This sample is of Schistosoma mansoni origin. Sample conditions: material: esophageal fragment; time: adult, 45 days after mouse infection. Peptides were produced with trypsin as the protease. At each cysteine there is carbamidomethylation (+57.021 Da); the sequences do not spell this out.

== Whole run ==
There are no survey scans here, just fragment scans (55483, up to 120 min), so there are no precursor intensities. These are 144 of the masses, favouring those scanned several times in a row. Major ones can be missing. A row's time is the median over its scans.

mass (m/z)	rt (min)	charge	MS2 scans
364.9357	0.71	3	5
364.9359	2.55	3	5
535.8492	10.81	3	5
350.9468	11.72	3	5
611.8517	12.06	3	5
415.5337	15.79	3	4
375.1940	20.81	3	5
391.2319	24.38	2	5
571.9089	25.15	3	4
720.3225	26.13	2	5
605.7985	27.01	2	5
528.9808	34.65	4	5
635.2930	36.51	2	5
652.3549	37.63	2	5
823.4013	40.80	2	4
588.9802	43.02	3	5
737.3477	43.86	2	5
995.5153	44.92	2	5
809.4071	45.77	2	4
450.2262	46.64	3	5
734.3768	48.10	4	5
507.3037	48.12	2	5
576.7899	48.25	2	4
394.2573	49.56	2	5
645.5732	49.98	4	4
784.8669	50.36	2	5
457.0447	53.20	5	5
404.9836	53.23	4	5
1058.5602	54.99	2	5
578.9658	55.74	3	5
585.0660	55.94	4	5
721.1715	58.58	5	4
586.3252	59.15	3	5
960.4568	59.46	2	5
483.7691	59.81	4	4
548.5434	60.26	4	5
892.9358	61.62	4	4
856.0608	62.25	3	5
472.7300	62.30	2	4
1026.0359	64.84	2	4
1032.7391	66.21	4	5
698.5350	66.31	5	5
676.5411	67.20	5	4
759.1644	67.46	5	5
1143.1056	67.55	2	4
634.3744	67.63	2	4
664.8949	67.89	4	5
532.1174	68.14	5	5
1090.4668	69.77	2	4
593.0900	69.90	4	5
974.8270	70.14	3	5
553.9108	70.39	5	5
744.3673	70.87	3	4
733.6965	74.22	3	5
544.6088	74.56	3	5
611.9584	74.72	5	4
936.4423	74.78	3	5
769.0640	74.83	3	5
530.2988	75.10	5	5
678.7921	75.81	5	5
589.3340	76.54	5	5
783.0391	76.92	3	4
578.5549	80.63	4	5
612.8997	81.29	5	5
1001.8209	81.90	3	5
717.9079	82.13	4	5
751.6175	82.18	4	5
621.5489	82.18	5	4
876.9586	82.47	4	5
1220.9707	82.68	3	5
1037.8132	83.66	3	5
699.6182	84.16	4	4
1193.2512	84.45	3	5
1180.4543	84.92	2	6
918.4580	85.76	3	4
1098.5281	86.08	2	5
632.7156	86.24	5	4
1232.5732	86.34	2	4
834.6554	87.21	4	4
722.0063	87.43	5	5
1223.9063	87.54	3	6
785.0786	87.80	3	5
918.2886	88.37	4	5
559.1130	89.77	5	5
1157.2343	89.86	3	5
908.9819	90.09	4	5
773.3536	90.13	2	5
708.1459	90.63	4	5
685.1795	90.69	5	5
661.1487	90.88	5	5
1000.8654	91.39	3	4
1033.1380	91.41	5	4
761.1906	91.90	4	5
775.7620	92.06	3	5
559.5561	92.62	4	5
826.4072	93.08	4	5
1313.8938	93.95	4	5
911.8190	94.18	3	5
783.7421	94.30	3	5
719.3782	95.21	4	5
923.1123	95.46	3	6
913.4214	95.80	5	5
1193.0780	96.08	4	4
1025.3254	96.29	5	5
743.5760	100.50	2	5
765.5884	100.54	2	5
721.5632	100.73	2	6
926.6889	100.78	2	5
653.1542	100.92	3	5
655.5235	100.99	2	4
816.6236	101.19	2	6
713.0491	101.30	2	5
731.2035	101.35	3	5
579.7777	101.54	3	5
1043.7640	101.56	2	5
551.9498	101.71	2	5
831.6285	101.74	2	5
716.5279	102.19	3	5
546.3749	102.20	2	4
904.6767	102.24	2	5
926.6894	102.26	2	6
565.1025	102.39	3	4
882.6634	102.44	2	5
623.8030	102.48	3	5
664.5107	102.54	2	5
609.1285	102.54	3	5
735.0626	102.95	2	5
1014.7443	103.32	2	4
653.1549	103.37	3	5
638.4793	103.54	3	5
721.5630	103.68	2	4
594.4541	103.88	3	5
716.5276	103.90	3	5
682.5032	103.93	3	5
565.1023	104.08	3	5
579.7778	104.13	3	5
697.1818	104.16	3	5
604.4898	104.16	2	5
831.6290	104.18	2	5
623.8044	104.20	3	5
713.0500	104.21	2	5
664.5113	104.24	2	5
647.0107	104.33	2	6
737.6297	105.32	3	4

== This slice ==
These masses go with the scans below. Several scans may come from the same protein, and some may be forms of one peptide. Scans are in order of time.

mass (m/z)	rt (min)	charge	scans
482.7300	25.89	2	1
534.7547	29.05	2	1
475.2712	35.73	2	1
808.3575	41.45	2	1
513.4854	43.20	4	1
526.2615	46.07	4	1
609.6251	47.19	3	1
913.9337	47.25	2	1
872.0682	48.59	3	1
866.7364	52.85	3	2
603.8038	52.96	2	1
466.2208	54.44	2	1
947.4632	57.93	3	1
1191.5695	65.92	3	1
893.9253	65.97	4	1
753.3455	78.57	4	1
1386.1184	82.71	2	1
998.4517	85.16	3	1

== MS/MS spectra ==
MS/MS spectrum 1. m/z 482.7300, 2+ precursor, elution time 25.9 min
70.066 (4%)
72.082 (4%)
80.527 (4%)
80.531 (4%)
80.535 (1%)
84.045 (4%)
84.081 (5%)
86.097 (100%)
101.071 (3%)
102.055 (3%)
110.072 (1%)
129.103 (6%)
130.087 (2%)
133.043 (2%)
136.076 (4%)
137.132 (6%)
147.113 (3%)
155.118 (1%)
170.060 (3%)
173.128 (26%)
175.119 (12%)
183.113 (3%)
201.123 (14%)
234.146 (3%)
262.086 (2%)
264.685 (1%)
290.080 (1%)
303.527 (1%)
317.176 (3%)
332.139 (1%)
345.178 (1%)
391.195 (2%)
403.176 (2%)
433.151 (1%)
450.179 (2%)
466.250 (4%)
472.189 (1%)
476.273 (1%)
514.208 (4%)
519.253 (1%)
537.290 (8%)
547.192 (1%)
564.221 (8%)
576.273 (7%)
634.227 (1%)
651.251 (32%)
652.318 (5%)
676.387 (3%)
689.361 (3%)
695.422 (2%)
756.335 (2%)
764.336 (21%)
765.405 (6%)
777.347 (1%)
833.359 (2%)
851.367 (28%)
Proposed sequence: ISLSNCDR (confidence 0.99)
Annotation: 86.097 -> immonium L/I; 651.251 -> y(5); 851.367 -> y(7); 173.128 -> a(2); 764.336 -> y(6); 201.123 -> b(2); 175.119 -> y(1); 564.221 -> y(4); 183.113 -> b(2)-H2O; 450.179 -> y(3); 133.043 -> immonium C(cam); 833.359 -> y(7)-H2O; 433.151 -> y(3)-NH3; 547.192 -> y(4)-NH3; 634.227 -> y(5)-NH3

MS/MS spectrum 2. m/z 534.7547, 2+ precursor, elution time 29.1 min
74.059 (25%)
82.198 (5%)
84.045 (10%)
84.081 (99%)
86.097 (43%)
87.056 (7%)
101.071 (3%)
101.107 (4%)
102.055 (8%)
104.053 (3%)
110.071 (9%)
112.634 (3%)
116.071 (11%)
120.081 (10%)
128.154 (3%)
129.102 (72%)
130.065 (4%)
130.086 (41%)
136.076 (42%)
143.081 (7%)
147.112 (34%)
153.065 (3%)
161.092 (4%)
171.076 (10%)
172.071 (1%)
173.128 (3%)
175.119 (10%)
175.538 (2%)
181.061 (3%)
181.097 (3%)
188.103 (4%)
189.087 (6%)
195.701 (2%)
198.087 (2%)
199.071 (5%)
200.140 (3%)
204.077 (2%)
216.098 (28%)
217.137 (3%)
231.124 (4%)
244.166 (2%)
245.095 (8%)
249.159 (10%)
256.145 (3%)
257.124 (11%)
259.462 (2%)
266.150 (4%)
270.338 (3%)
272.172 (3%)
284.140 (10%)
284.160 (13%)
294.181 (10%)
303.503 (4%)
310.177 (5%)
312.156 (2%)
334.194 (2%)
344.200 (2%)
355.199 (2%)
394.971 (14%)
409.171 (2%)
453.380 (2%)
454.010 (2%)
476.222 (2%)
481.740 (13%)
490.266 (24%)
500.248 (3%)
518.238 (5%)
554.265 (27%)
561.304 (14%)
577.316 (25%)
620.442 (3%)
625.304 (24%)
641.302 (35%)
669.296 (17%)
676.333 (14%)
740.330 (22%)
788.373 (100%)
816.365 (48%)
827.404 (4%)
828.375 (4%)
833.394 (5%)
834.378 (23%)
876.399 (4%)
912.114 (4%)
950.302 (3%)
Proposed sequence: TNLDAPM[Oxidation]YK (confidence 0.99)
Annotation: 84.081 -> immonium K-NH3; 129.102 -> y(1)-H2O; 86.097 -> immonium L/I; 136.076 -> immonium Y; 130.086 -> y(1)-NH3; 147.112 -> y(1); 216.098 -> b(2); 554.265 -> y(4); 74.059 -> a(1); 490.266 -> y(4)-CH4SO; 625.304 -> y(5); 740.330 -> y(6); 676.333 -> y(6)-CH4SO; 561.304 -> y(5)-CH4SO; 87.056 -> immonium N; 199.071 -> b(2)-NH3; 310.177 -> y(2); 101.107 -> immonium K; 188.103 -> a(2); 104.053 -> immonium M; 312.156 -> b(3)-NH3; 198.087 -> b(2)-H2O

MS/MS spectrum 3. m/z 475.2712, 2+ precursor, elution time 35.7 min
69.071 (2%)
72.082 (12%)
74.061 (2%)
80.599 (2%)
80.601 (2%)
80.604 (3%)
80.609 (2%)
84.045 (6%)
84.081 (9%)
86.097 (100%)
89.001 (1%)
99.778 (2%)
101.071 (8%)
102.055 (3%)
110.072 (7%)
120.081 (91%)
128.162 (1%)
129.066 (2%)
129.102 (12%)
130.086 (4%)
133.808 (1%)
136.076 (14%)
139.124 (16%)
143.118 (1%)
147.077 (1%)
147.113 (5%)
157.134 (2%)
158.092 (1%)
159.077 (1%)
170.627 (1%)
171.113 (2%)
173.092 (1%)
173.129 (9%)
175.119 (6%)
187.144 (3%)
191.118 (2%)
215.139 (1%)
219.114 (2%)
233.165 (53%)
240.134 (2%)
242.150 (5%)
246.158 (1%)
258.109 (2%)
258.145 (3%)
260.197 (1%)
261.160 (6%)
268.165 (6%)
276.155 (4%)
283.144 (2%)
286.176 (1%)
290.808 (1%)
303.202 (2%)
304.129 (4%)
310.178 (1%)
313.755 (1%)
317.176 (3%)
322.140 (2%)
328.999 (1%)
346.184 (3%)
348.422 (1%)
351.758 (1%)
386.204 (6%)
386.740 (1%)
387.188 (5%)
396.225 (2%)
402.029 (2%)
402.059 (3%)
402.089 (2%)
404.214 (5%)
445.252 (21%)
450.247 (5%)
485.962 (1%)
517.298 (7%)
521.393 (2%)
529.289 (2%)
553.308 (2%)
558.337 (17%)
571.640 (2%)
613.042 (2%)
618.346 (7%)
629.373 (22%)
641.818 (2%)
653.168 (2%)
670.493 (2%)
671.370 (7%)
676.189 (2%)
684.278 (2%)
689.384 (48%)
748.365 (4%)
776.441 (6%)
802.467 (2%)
Proposed sequence: FIATLQEK (confidence 0.99)
Annotation: 86.097 -> immonium L/I; 120.081 -> immonium F; 233.165 -> a(2); 689.384 -> y(6); 129.102 -> y(1)-H2O; 84.081 -> immonium K-NH3; 101.071 -> immonium Q; 618.346 -> y(5); 517.298 -> y(4); 671.370 -> y(6)-H2O; 261.160 -> b(2); 84.045 -> immonium E-H2O; 386.204 -> y(3)-H2O; 268.165 -> int. IAT-H2O; 147.113 -> y(1); 404.214 -> y(3); 242.150 -> int. LQ; 387.188 -> y(3)-NH3; 130.086 -> y(1)-NH3; 276.155 -> y(2); 258.145 -> y(2)-H2O; 187.144 -> int. TL-CO; 102.055 -> immonium E; 802.467 -> y(7); 74.061 -> immonium T; 258.109 -> int. QE; 286.176 -> int. IAT; 173.092 -> int. AT; 215.139 -> int. TL
Probably mixed in: SSFAIVNGR, charge 2, m/z 475.76; its peaks: 175.119 -> y(1); 322.140 -> b(3); 346.184 -> y(3); 445.252 -> y(4); 558.337 -> y(5); 629.373 -> y(6); 776.441 -> y(7)

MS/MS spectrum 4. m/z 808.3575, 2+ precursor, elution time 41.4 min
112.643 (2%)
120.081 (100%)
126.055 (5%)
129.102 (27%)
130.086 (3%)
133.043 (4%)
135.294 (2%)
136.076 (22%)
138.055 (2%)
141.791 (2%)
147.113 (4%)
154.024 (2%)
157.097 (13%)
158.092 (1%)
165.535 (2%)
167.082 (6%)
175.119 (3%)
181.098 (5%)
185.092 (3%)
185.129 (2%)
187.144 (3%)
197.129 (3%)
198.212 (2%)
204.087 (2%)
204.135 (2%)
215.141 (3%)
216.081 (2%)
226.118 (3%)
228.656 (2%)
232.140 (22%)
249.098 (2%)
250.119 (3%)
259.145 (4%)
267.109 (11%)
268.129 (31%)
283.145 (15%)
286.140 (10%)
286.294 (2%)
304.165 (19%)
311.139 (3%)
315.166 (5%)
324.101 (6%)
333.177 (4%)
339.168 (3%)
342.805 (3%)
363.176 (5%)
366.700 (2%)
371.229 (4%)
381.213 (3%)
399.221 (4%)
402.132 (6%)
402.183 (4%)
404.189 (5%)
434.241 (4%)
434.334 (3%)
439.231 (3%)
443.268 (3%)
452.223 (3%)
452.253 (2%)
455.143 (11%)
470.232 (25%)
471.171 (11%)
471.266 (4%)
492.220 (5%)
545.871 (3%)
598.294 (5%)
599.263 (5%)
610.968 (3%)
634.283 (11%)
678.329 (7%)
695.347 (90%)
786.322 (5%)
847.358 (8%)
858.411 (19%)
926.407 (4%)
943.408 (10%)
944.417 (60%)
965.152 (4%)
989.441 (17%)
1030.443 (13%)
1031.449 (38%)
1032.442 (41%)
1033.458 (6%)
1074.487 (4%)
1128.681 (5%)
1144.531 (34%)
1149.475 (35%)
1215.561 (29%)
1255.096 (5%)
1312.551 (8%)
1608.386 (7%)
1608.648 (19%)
Proposed sequence: GVFYCMYPQHEGK (confidence 0.99)
Annotation: 120.081 -> immonium F; 695.347 -> y(6); 1149.475 -> y(9); 129.102 -> a(2); 470.232 -> y(4); 136.076 -> immonium Y; 304.165 -> b(3); 858.411 -> y(7); 283.145 -> int. FY-CO; 157.097 -> b(2); 267.109 -> int. HE; 455.143 -> int. YCM; 471.171 -> int. FYC; 1312.551 -> y(10); 324.101 -> int. YC; 492.220 -> int. PQHE; 598.294 -> y(5); 315.166 -> y(3)-H2O; 363.176 -> int. PQH; 333.177 -> y(3); 147.113 -> y(1); 133.043 -> immonium C(cam); 452.223 -> y(4)-H2O; 311.139 -> int. FY; 226.118 -> int. PQ; 130.086 -> y(1)-NH3; 249.098 -> int. HE-H2O; 204.135 -> y(2)

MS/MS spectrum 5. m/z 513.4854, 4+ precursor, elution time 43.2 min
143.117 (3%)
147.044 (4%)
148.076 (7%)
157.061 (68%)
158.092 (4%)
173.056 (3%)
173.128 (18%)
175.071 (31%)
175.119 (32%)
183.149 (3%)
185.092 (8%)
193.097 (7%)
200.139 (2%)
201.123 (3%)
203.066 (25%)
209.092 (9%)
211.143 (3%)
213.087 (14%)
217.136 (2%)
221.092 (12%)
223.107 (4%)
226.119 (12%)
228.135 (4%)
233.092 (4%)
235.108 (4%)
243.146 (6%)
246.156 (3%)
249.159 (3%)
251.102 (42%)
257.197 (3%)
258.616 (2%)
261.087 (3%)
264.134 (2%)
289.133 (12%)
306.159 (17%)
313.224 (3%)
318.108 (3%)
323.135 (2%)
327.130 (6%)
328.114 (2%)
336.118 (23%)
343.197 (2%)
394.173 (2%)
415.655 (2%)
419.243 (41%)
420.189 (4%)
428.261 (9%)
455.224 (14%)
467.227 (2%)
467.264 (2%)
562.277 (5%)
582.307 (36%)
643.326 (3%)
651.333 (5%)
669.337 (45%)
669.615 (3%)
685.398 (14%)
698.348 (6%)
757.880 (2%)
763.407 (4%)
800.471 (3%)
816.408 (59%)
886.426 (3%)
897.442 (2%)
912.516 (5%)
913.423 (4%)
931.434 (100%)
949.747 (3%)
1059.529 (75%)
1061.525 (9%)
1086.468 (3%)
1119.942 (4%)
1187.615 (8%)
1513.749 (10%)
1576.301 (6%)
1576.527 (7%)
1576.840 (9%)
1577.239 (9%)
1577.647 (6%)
Proposed sequence: SDYGDPDNKKDFSYLMR (confidence 0.99)
Annotation: 931.434 -> y(7); 1059.529 -> y(8); 816.408 -> y(6); 669.337 -> y(5); 251.102 -> int. SY; 419.243 -> y(3); 582.307 -> y(4); 175.119 -> y(1); 175.071 -> a(2); 203.066 -> b(2); 336.118 -> int. DYG; 306.159 -> y(2); 213.087 -> int. DP; 455.224 -> int. PDNK; 221.092 -> int. YG; 289.133 -> y(2)-NH3; 1513.749 -> y(12); 1187.615 -> y(9); 185.092 -> int. DP-CO; 193.097 -> int. YG-CO; 327.130 -> int. PDN; 243.146 -> int. NK; 698.348 -> int. PDNKKD; 651.333 -> y(10) 2+; 913.423 -> y(7)-H2O; 233.092 -> int. SY-H2O; 158.092 -> y(1)-NH3; 223.107 -> int. SY-CO; 235.108 -> int. FS; 257.197 -> int. KK; 173.056 -> int. GD; 328.114 -> int. DPD

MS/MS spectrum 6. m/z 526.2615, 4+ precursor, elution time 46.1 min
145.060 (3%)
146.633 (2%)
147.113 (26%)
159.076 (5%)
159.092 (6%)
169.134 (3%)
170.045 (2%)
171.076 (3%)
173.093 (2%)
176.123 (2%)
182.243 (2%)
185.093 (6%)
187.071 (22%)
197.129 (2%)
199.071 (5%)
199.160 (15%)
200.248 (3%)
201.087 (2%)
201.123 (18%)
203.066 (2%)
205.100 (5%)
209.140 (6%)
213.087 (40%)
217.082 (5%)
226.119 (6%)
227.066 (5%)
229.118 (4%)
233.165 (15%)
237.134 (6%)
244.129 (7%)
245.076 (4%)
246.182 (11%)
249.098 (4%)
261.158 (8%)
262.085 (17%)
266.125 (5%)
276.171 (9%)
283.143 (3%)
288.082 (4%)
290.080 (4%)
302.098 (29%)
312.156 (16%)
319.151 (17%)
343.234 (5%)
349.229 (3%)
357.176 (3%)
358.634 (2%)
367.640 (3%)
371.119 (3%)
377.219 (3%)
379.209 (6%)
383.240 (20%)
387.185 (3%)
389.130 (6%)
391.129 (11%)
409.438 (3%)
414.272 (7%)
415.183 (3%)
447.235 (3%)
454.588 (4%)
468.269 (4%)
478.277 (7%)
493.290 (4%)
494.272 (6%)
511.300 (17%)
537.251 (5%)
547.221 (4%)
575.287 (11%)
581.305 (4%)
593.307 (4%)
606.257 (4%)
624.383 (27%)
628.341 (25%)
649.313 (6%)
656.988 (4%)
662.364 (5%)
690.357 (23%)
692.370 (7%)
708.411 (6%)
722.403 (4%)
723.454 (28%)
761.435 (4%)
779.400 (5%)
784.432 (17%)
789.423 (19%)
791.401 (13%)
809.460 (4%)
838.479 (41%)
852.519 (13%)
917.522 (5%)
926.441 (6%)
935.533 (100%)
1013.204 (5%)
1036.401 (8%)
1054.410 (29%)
Proposed sequence: FKTCESGEDLPDVLQHVK (confidence 0.99)
Annotation: 935.533 -> y(8); 838.479 -> y(7); 302.098 -> int. GED; 1054.410 -> b(9); 723.454 -> y(6); 624.383 -> y(5); 147.113 -> y(1); 690.357 -> int. PDVLQH; 383.240 -> y(3); 511.300 -> y(4); 312.156 -> int. PDV; 391.129 -> int. TCE; 246.182 -> y(2); 276.171 -> b(2); 1036.401 -> b(9)-H2O; 478.277 -> int. VLQH; 389.130 -> int. SGED; 379.209 -> int. LQH; 494.272 -> y(4)-NH3; 917.522 -> y(8)-H2O; 537.251 -> b(4); 493.290 -> y(4)-H2O; 468.269 -> y(8) 2+; 377.219 -> b(3); 415.183 -> int. GEDL

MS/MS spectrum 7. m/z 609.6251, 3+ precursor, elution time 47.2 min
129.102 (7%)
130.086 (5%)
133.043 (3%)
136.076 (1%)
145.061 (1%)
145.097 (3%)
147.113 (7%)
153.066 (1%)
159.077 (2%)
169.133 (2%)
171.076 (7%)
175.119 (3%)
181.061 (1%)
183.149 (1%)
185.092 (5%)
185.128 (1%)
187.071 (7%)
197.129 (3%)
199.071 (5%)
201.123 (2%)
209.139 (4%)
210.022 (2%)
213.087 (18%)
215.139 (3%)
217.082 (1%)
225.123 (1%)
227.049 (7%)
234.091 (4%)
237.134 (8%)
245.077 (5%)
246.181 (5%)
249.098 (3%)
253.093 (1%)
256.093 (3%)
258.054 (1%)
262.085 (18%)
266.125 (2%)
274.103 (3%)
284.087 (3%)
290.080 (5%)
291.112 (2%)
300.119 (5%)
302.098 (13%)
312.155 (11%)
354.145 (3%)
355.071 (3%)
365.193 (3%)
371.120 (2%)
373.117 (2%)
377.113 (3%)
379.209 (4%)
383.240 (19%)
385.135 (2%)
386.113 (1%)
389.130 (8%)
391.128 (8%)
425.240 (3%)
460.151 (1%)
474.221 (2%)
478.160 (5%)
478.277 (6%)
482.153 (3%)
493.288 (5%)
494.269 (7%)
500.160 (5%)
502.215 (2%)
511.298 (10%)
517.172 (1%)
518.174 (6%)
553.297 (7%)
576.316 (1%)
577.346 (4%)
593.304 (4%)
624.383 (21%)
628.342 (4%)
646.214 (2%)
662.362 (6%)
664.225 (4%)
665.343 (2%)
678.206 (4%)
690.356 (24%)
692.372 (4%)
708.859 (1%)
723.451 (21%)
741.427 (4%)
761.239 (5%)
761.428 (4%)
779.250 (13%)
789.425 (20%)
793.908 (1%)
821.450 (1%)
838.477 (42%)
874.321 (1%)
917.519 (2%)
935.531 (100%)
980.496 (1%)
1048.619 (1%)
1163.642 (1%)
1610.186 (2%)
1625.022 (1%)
Relative to scan 6, this peptide measures about 275.16 Da lighter. Recurring here: that scan's y(1), y(2), y(3), y(4), y(5), y(6), y(7) and y(8). Shifted by that mass: scan 6's b(4) to 262.085 (b(2) here), b(9) to 779.250 (b(7) here).
Proposed sequence: TCESGEDLPDVLQHVK (confidence 0.99)
Annotation: 935.531 -> y(8); 838.477 -> y(7); 690.356 -> int. PDVLQH; 723.451 -> y(6); 624.383 -> y(5); 383.240 -> y(3); 262.085 -> b(2); 213.087 -> int. PD; 779.250 -> b(7); 302.098 -> int. GED; 312.155 -> int. PDV; 511.298 -> y(4); 391.128 -> b(3); 237.134 -> int. HV; 389.130 -> int. SGED; 187.071 -> int. GE; 553.297 -> int. PDVLQ; 494.269 -> y(4)-NH3; 129.102 -> y(1)-H2O; 147.113 -> y(1); 478.277 -> int. VLQH; 185.092 -> int. PD-CO; 245.077 -> int. ED; 761.239 -> b(7)-H2O; 290.080 -> int. CE; 246.181 -> y(2); 130.086 -> y(1)-NH3; 493.288 -> y(4)-H2O; 199.071 -> int. ES-H2O; 478.160 -> b(4); 234.091 -> a(2); 664.225 -> b(6); 379.209 -> int. LQH; 209.139 -> int. HV-CO; 284.087 -> int. GED-H2O; 133.043 -> immonium C(cam); 365.193 -> int. QHV; 425.240 -> int. LPDV; 274.103 -> int. ESG; 256.093 -> int. ESG-H2O; 377.113 -> int. CES; 646.214 -> b(6)-H2O; 917.519 -> y(8)-H2O; 266.125 -> int. QH; 373.117 -> b(3)-H2O; 159.077 -> int. GE-CO; 1163.642 -> y(10); 517.172 -> b(5)-H2O; 1048.619 -> y(9); 821.450 -> y(7)-NH3; 874.321 -> b(8)-H2O; 460.151 -> b(4)-H2O; 217.082 -> int. ES; 145.061 -> int. SG

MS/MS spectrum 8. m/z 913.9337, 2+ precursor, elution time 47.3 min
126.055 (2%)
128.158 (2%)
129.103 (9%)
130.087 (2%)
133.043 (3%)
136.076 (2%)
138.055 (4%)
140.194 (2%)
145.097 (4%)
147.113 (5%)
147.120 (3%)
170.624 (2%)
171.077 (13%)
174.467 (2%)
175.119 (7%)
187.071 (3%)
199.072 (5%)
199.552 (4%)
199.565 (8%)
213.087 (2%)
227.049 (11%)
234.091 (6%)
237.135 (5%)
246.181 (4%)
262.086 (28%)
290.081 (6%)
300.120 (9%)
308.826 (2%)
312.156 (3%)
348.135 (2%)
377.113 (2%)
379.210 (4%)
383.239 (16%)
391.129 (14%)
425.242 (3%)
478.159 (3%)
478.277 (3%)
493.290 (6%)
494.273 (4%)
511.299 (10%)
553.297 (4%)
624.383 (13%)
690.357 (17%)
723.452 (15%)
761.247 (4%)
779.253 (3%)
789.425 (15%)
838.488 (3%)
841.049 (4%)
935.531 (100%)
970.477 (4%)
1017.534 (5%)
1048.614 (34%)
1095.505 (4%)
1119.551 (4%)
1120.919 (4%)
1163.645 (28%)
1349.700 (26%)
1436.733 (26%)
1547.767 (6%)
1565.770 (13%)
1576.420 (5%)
The same neutral mass as scan 7, at another charge and at about the same time. Recurring here: that scan's y(3), y(4), y(5), y(6), y(7), y(8), y(9) and y(10).
Proposed sequence: TCESGEDLPDVLQHVK (confidence 0.99)
Annotation: 935.531 -> y(8); 1048.614 -> y(9); 262.086 -> b(2); 1163.645 -> y(10); 1349.700 -> y(12); 1436.733 -> y(13); 690.357 -> int. PDVLQH; 383.239 -> y(3); 723.452 -> y(6); 391.129 -> b(3); 624.383 -> y(5); 1565.770 -> y(14); 511.299 -> y(4); 129.103 -> y(1)-H2O; 234.091 -> a(2); 493.290 -> y(4)-H2O; 290.081 -> int. CE; 1547.767 -> y(14)-H2O; 147.113 -> y(1); 237.135 -> int. HV; 246.181 -> y(2); 494.273 -> y(4)-NH3; 379.210 -> int. LQH; 553.297 -> int. PDVLQ; 761.247 -> b(7)-H2O; 312.156 -> int. PDV; 133.043 -> immonium C(cam); 425.242 -> int. LPDV; 838.488 -> y(7); 779.253 -> b(7); 478.159 -> b(4); 478.277 -> int. VLQH; 187.071 -> int. GE; 213.087 -> int. PD; 377.113 -> int. CES; 130.087 -> y(1)-NH3

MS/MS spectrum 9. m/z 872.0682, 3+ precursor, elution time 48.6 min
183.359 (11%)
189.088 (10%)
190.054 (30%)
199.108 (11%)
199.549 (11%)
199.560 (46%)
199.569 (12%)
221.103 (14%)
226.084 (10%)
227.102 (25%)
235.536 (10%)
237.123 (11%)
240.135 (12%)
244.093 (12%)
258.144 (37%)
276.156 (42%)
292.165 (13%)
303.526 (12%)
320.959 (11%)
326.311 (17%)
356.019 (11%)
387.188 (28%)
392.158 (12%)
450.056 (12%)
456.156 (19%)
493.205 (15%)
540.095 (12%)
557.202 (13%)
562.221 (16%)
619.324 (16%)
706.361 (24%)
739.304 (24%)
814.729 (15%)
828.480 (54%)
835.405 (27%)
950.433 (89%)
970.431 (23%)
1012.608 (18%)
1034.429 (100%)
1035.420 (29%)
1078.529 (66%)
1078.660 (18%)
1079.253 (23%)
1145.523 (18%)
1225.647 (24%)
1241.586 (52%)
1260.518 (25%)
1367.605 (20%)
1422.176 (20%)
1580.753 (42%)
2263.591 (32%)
Proposed sequence: [Acetyl]-M[Oxidation]EHTSINYPEIYKDESTIEEK (confidence 0.99)
Annotation: 1034.429 -> b(8); 950.433 -> y(8); 1078.529 -> y(9); 1241.586 -> y(10); 276.156 -> y(2); 1580.753 -> y(13); 258.144 -> y(2)-H2O; 190.054 -> b(1); 387.188 -> y(3)-H2O; 835.405 -> y(7); 227.102 -> int. PE; 1260.518 -> b(10); 706.361 -> y(6); 739.304 -> b(6)-H2O; 970.431 -> b(8)-CH4SO; 456.156 -> b(3); 619.324 -> y(5); 493.205 -> b(4)-CH4SO; 557.202 -> b(4); 292.165 -> int. YK; 392.158 -> b(3)-CH4SO; 199.108 -> int. PE-CO; 189.088 -> int. TS

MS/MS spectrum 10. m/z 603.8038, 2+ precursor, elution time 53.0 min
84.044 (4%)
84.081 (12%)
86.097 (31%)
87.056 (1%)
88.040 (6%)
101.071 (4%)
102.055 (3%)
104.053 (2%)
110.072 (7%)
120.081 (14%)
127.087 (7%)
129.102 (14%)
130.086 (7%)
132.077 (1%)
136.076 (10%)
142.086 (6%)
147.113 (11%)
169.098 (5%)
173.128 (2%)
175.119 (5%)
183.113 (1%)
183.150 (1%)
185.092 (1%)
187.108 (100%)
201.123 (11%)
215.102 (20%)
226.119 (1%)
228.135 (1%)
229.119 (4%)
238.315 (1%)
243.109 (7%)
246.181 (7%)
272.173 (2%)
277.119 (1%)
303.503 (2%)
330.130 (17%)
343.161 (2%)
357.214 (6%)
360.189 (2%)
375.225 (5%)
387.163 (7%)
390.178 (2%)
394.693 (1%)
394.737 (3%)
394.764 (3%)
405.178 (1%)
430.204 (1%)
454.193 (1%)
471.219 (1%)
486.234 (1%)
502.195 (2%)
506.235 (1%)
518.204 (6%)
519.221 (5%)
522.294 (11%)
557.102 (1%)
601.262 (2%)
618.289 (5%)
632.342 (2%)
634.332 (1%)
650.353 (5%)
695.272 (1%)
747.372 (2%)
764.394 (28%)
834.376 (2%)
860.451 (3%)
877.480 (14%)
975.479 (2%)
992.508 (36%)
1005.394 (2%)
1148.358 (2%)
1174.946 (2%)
Proposed sequence: DVDLNQFEVK (confidence 0.99)
Annotation: 187.108 -> a(2); 992.508 -> y(8); 86.097 -> immonium L/I; 764.394 -> y(6); 215.102 -> b(2); 330.130 -> b(3); 877.480 -> y(7); 129.102 -> y(1)-H2O; 120.081 -> immonium F; 84.081 -> immonium K-NH3; 201.123 -> int. DL-CO; 522.294 -> y(4); 147.113 -> y(1); 246.181 -> y(2); 130.086 -> y(1)-NH3; 243.109 -> int. NQ; 88.040 -> a(1); 357.214 -> y(3)-H2O; 519.221 -> int. NQFE; 375.225 -> y(3); 650.353 -> y(5); 229.119 -> int. DL; 84.044 -> immonium E-H2O; 101.071 -> immonium Q; 860.451 -> y(7)-NH3; 102.055 -> immonium E; 975.479 -> y(8)-NH3; 632.342 -> y(5)-H2O; 747.372 -> y(6)-NH3; 343.161 -> int. DLN; 390.178 -> int. NQF; 277.119 -> int. FE; 471.219 -> int. DLNQ; 405.178 -> int. QFE; 228.135 -> int. LN; 87.056 -> immonium N

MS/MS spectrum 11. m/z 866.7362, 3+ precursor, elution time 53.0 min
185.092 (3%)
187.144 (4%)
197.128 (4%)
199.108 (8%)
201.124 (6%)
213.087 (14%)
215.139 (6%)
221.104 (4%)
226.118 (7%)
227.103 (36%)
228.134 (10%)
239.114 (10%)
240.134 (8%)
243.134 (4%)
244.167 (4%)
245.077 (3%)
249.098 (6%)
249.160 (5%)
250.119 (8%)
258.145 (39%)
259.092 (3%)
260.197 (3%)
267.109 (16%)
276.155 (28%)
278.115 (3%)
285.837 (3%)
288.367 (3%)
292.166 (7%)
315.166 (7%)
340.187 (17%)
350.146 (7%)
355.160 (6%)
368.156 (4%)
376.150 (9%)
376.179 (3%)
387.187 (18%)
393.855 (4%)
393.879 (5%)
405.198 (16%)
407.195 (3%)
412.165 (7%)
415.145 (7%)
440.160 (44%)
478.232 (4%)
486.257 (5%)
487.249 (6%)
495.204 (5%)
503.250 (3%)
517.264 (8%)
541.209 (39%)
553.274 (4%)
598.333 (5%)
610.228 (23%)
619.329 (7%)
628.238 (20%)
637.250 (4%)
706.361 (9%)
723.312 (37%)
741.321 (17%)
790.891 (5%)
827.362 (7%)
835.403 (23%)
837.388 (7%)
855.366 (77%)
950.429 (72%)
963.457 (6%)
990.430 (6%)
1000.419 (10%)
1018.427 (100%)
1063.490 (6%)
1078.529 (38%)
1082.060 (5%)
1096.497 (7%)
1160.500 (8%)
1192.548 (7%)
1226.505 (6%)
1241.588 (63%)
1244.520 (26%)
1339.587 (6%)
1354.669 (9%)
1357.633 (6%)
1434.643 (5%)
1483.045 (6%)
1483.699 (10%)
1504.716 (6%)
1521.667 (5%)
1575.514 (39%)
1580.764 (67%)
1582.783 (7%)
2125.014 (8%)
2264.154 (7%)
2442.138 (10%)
Against scan 9, this peptide measures about 16.00 Da lighter. The peaks in common include scan 9's y(2), y(5), y(6), y(7), y(8), y(9), y(10) and y(13). Shifted by that mass: that scan's b(3) to 440.160, b(4) to 541.209, b(8) to 1018.427, b(10) to 1244.520.
Proposed sequence: [Acetyl]-MEHTSINYPEIYKDESTIEEK (confidence 0.99)
Annotation: 1018.427 -> b(8); 855.366 -> b(7); 950.429 -> y(8); 1580.764 -> y(13); 1241.588 -> y(10); 440.160 -> b(3); 541.209 -> b(4); 258.145 -> y(2)-H2O; 1078.529 -> y(9); 723.312 -> b(6)-H2O; 227.103 -> int. PE; 276.155 -> y(2); 1244.520 -> b(10); 835.403 -> y(7); 610.228 -> b(5)-H2O; 628.238 -> b(5); 387.187 -> y(3)-H2O; 741.321 -> b(6); 340.187 -> int. PEI; 405.198 -> y(3); 267.109 -> int. EH; 239.114 -> int. HT; 228.134 -> int. IN; 1483.699 -> y(12); 1000.419 -> b(8)-H2O; 706.361 -> y(6); 1354.669 -> y(11); 199.108 -> int. PE-CO; 250.119 -> int. NY-CO; 350.146 -> int. EHT-H2O; 412.165 -> a(3); 292.166 -> int. YK; 315.166 -> int. SIN; 619.329 -> y(5); 249.098 -> int. EH-H2O; 990.430 -> b(16) 2+; 215.139 -> int. TI; 1226.505 -> b(10)-H2O; 1339.587 -> b(11)-H2O; 201.124 -> int. SI; 790.891 -> y(13) 2+; 221.104 -> int. HT-H2O; 187.144 -> int. TI-CO; 243.134 -> int. EI; 368.156 -> int. EHT; 197.128 -> int. TI-H2O; 478.232 -> int. SINY; 407.195 -> int. YKD; 503.250 -> int. YPEI; 245.077 -> int. DE; 278.115 -> int. NY; 259.092 -> int. EE

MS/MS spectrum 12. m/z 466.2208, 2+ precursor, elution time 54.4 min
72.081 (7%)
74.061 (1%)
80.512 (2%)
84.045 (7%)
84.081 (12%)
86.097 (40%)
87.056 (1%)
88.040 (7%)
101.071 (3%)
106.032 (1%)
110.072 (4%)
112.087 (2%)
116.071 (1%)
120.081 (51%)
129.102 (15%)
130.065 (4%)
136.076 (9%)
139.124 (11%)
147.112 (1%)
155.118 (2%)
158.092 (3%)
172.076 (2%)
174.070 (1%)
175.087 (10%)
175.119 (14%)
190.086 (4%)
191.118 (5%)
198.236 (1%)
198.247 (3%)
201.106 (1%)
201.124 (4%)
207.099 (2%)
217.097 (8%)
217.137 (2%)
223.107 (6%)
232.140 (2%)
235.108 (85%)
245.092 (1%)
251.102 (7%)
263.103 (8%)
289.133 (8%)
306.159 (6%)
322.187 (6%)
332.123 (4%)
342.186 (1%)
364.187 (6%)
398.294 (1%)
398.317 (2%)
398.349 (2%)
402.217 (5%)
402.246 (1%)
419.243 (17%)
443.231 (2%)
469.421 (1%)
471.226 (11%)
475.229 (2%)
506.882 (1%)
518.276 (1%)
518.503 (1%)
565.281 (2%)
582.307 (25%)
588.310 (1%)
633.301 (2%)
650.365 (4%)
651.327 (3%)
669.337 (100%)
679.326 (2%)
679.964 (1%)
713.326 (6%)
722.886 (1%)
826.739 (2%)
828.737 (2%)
Relative to scan 5, the neutral mass is about 1119.49 Da lighter. Recurring here: that scan's y(1), y(2), y(3), y(4) and y(5).
Proposed sequence: DFSYLMR (confidence 0.99)
Annotation: 669.337 -> y(5); 235.108 -> a(2); 120.081 -> immonium F; 86.097 -> immonium L/I; 582.307 -> y(4); 419.243 -> y(3); 175.119 -> y(1); 136.076 -> immonium Y; 263.103 -> b(2); 289.133 -> y(2)-NH3; 251.102 -> int. SY; 88.040 -> a(1); 364.187 -> int. SYL; 223.107 -> int. SY-CO; 306.159 -> y(2); 402.217 -> y(3)-NH3; 332.123 -> b(3)-H2O; 158.092 -> y(1)-NH3; 651.327 -> y(5)-H2O; 112.087 -> immonium R-NH3; 565.281 -> y(4)-NH3; 245.092 -> b(2)-H2O

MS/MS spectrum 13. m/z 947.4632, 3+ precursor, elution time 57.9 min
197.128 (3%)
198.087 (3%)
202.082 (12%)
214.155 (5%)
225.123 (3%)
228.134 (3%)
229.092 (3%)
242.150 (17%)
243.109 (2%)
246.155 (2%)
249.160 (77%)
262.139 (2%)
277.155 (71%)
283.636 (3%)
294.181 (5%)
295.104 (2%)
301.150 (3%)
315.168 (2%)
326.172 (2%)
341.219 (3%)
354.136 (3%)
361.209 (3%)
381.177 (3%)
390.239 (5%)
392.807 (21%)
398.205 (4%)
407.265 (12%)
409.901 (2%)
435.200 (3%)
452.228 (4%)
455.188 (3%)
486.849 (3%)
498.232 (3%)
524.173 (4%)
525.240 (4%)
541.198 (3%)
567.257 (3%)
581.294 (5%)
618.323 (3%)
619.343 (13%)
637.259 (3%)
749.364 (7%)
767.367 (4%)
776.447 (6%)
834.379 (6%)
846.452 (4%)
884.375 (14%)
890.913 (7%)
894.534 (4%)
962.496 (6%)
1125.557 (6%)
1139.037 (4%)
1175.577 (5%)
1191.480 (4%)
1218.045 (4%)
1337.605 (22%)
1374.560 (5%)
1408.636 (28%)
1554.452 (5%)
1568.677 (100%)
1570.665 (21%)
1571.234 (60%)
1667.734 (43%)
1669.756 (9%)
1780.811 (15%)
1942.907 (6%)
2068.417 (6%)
Proposed sequence: LYIQGGSNGGLLVCACCNQRPDLFK (confidence 0.90)
Annotation: 1568.677 -> y(12); 249.160 -> a(2); 277.155 -> b(2); 1667.734 -> y(13); 1408.636 -> y(11); 1337.605 -> y(10); 242.150 -> int. IQ; 1780.811 -> y(14); 619.343 -> y(5); 202.082 -> int. SN; 407.265 -> y(3); 890.913 -> y(14) 2+; 834.379 -> y(13) 2+; 294.181 -> y(2); 390.239 -> b(3); 214.155 -> int. IQ-CO; 228.134 -> int. GGL; 229.092 -> int. NGG; 341.219 -> int. GGLL; 326.172 -> int. PDL; 243.109 -> int. NQ

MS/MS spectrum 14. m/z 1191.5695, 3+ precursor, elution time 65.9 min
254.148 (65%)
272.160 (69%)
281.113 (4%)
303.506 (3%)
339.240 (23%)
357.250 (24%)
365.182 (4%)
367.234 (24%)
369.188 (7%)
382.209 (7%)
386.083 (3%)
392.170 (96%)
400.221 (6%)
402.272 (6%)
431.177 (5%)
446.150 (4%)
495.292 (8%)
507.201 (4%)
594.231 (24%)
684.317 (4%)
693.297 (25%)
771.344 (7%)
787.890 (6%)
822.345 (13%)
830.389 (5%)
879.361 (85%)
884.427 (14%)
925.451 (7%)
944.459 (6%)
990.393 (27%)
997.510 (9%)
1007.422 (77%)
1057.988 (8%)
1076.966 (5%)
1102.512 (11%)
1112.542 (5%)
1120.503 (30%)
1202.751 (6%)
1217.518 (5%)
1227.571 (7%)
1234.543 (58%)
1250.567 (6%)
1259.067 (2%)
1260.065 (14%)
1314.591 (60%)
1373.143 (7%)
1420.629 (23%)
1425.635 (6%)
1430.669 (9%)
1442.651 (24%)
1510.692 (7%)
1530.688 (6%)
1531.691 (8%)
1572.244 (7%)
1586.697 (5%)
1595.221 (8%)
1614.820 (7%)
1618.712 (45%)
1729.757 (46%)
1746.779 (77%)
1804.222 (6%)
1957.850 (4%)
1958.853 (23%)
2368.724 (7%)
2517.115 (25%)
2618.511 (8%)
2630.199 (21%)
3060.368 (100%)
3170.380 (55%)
Proposed sequence: LGTLQSDDILCLERPDQPTWNIQGEVSDCGR (confidence 0.90)
Annotation: 3060.368 -> y(26); 392.170 -> y(3); 879.361 -> y(8); 1007.422 -> y(9); 1746.779 -> y(15); 272.160 -> b(3); 254.148 -> b(3)-H2O; 1234.543 -> y(11); 3170.380 -> y(27)-H2O; 1729.757 -> y(15)-NH3; 1618.712 -> y(14); 1120.503 -> y(10); 990.393 -> y(9)-NH3; 2517.115 -> y(21); 693.297 -> y(6); 367.234 -> b(4)-H2O; 594.231 -> y(5); 1958.853 -> y(17); 1420.629 -> y(12); 2630.199 -> y(22); 822.345 -> y(7); 1057.988 -> y(18) 2+; 495.292 -> b(5)-H2O; 369.188 -> int. RPD; 925.451 -> b(9)-H2O; 1614.820 -> b(14); 1250.567 -> y(21)-NH3 2+; 1530.688 -> y(26) 2+; 400.221 -> int. GTLQ; 1217.518 -> y(11)-NH3; 830.389 -> b(8); 431.177 -> y(8)-H2O 2+; 507.201 -> y(4); 446.150 -> int. QSDD; 1259.067 -> y(21) 2+

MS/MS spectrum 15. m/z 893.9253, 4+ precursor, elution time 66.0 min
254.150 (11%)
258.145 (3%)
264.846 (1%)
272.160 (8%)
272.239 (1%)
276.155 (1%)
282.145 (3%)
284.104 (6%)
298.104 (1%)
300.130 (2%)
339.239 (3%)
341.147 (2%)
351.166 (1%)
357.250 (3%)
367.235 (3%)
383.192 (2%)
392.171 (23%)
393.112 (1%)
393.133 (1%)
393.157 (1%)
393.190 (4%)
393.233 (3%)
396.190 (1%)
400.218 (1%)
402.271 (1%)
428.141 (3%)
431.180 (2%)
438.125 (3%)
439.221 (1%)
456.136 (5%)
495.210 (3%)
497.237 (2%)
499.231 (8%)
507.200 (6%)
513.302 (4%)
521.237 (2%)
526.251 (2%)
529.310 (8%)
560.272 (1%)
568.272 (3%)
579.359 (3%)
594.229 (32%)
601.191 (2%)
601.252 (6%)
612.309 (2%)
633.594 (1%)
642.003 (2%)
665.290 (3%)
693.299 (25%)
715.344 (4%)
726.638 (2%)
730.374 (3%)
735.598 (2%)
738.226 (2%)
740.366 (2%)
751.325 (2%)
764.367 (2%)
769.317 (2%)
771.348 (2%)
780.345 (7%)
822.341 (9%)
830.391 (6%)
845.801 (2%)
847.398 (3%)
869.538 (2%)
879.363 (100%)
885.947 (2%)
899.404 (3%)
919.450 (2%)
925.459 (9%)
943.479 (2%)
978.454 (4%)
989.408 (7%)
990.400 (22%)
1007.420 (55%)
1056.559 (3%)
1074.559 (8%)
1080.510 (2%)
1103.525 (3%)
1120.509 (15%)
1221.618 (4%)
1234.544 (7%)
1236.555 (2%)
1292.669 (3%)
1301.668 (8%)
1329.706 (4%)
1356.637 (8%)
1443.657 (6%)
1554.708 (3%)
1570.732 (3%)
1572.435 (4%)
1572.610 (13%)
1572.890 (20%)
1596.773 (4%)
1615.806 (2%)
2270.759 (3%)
The same neutral mass as scan 14, at another charge and at about the same time. Recurring here: scan 14's y(4), y(5), y(6), y(7), y(8), y(9), y(10) and y(11).
Proposed sequence: LGTLQSDDILCLERPDQPTWNIQGEVSDCGR (confidence 0.90)
Annotation: 879.363 -> y(8); 1007.420 -> y(9); 594.229 -> y(5); 693.299 -> y(6); 392.171 -> y(3); 990.400 -> y(9)-NH3; 1120.509 -> y(10); 254.150 -> b(3)-H2O; 822.341 -> y(7); 925.459 -> b(9)-H2O; 272.160 -> b(3); 499.231 -> int. PTWN; 989.408 -> y(9)-H2O; 1234.544 -> y(11); 507.200 -> y(4); 830.391 -> b(8); 513.302 -> b(5); 367.235 -> b(4)-H2O; 495.210 -> y(9)-H2O 2+; 1056.559 -> b(10); 943.479 -> b(9); 341.147 -> int. PDQ; 431.180 -> y(8)-H2O 2+; 400.218 -> int. GTLQ

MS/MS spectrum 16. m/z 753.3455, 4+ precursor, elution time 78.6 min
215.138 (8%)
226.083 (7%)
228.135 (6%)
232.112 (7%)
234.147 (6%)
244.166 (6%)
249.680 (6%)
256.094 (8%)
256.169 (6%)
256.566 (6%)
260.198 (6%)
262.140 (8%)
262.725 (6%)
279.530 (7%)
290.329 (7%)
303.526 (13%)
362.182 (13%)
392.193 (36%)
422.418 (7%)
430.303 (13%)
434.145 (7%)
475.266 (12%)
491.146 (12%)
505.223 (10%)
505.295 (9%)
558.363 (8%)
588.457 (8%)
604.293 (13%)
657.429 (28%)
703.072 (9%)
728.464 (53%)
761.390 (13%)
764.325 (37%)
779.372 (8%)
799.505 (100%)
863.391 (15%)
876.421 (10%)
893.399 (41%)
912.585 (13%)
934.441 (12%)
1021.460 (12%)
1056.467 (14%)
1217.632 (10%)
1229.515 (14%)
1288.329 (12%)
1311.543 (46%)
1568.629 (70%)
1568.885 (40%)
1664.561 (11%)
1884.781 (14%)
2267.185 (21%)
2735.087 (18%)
Proposed sequence: QNWEDLIHHNMESLLESAVCVNEDK (confidence 0.90)
Annotation: 764.325 -> y(6); 863.391 -> y(7); 1056.467 -> y(18) 2+; 604.293 -> y(5); 934.441 -> y(8); 1021.460 -> y(9); 505.223 -> y(4); 262.140 -> y(2); 226.083 -> b(2)-NH3

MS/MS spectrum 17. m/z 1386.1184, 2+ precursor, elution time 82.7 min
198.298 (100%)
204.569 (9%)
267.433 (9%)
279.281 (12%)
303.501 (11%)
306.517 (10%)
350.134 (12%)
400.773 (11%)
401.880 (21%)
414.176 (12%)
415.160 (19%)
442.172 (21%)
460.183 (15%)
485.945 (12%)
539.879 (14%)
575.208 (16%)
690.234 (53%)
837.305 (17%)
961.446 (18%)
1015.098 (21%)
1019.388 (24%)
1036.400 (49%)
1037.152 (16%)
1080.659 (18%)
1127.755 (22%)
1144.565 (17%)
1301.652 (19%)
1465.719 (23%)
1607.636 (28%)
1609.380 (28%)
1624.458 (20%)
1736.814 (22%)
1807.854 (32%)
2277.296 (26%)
Proposed sequence: [Gln->pyro-Glu]-QNSFDDFQAAAEYLLNHGYTNNQK (confidence 0.90)
Annotation: 690.234 -> b(6); 1036.400 -> b(9); 442.172 -> b(4)-H2O; 1301.652 -> y(11); 961.446 -> y(8); 837.305 -> b(7); 575.208 -> b(5); 460.183 -> b(4); 350.134 -> int. SFD

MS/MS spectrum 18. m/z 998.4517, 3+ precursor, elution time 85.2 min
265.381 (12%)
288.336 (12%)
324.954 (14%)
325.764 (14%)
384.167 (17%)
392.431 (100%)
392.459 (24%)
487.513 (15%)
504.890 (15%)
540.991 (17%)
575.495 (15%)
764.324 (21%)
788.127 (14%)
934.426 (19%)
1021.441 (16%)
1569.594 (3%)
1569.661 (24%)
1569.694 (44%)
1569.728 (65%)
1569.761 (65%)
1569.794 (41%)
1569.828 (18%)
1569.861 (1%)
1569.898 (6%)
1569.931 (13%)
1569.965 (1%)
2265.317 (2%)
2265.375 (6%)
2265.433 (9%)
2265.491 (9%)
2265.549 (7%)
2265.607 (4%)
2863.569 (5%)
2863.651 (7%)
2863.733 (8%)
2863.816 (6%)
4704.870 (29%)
Proposed sequence: [Gln->pyro-Glu]-QNWEDLIHHNMESLLESAVCVNEDK (confidence 0.60)
Annotation: 764.324 -> y(6); 934.426 -> y(8); 384.167 -> a(3); 1021.441 -> b(17)-H2O 2+

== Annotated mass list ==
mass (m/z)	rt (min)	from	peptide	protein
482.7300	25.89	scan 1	ISLSNCDR	Prolyl endopeptidase (W8GKU3)
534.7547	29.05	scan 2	TNLDAPM[Oxidation]YK	Prolyl endopeptidase (W8GKU3)
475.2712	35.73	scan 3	FIATLQEK	Prolyl endopeptidase (W8GKU3)
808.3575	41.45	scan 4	GVFYCMYPQHEGK	Prolyl endopeptidase (W8GKU3)
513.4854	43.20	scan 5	SDYGDPDNKKDFSYLMR	Prolyl endopeptidase (W8GKU3)
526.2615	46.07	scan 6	FKTCESGEDLPDVLQHVK	Prolyl endopeptidase (W8GKU3)
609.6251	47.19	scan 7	TCESGEDLPDVLQHVK	Prolyl endopeptidase (W8GKU3)
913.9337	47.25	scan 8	TCESGEDLPDVLQHVK	Prolyl endopeptidase (W8GKU3)
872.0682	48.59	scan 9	[Acetyl]-M[Oxidation]EHTSINYPEIYKDESTIEEK	Prolyl endopeptidase (W8GKU3)
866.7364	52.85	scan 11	[Acetyl]-MEHTSINYPEIYKDESTIEEK	Prolyl endopeptidase (W8GKU3)
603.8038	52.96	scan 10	DVDLNQFEVK	Prolyl endopeptidase (W8GKU3)
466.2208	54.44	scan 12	DFSYLMR	Prolyl endopeptidase (W8GKU3)
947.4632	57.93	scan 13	LYIQGGSNGGLLVCACCNQRPDLFK	Prolyl endopeptidase (W8GKU3)
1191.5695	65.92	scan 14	LGTLQSDDILCLERPDQPTWNIQGEVSDCGR	Prolyl endopeptidase (W8GKU3)
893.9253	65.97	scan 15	LGTLQSDDILCLERPDQPTWNIQGEVSDCGR	Prolyl endopeptidase (W8GKU3)
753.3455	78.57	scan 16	QNWEDLIHHNMESLLESAVCVNEDK	Prolyl endopeptidase (W8GKU3)
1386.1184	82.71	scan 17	[Gln->pyro-Glu]-QNSFDDFQAAAEYLLNHGYTNNQK	Prolyl endopeptidase (W8GKU3)
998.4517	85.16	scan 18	[Gln->pyro-Glu]-QNWEDLIHHNMESLLESAVCVNEDK (uncertain)	Prolyl endopeptidase (W8GKU3), if the peptide is right

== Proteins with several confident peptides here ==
- Scans 1, 2, 3, 4, 5, 6, 7, 8, 9, 10, 11, 12, 13, 14, 15, 16 and 17: 14 peptides of Prolyl endopeptidase (W8GKU3). These scans cover residues 1-21, 157-174, 186-198, 217-247, 306-314, 318-350, 431-440, 526-574, 599-615 and 654-661 of its 712 residues. Scan 18 may belong here too.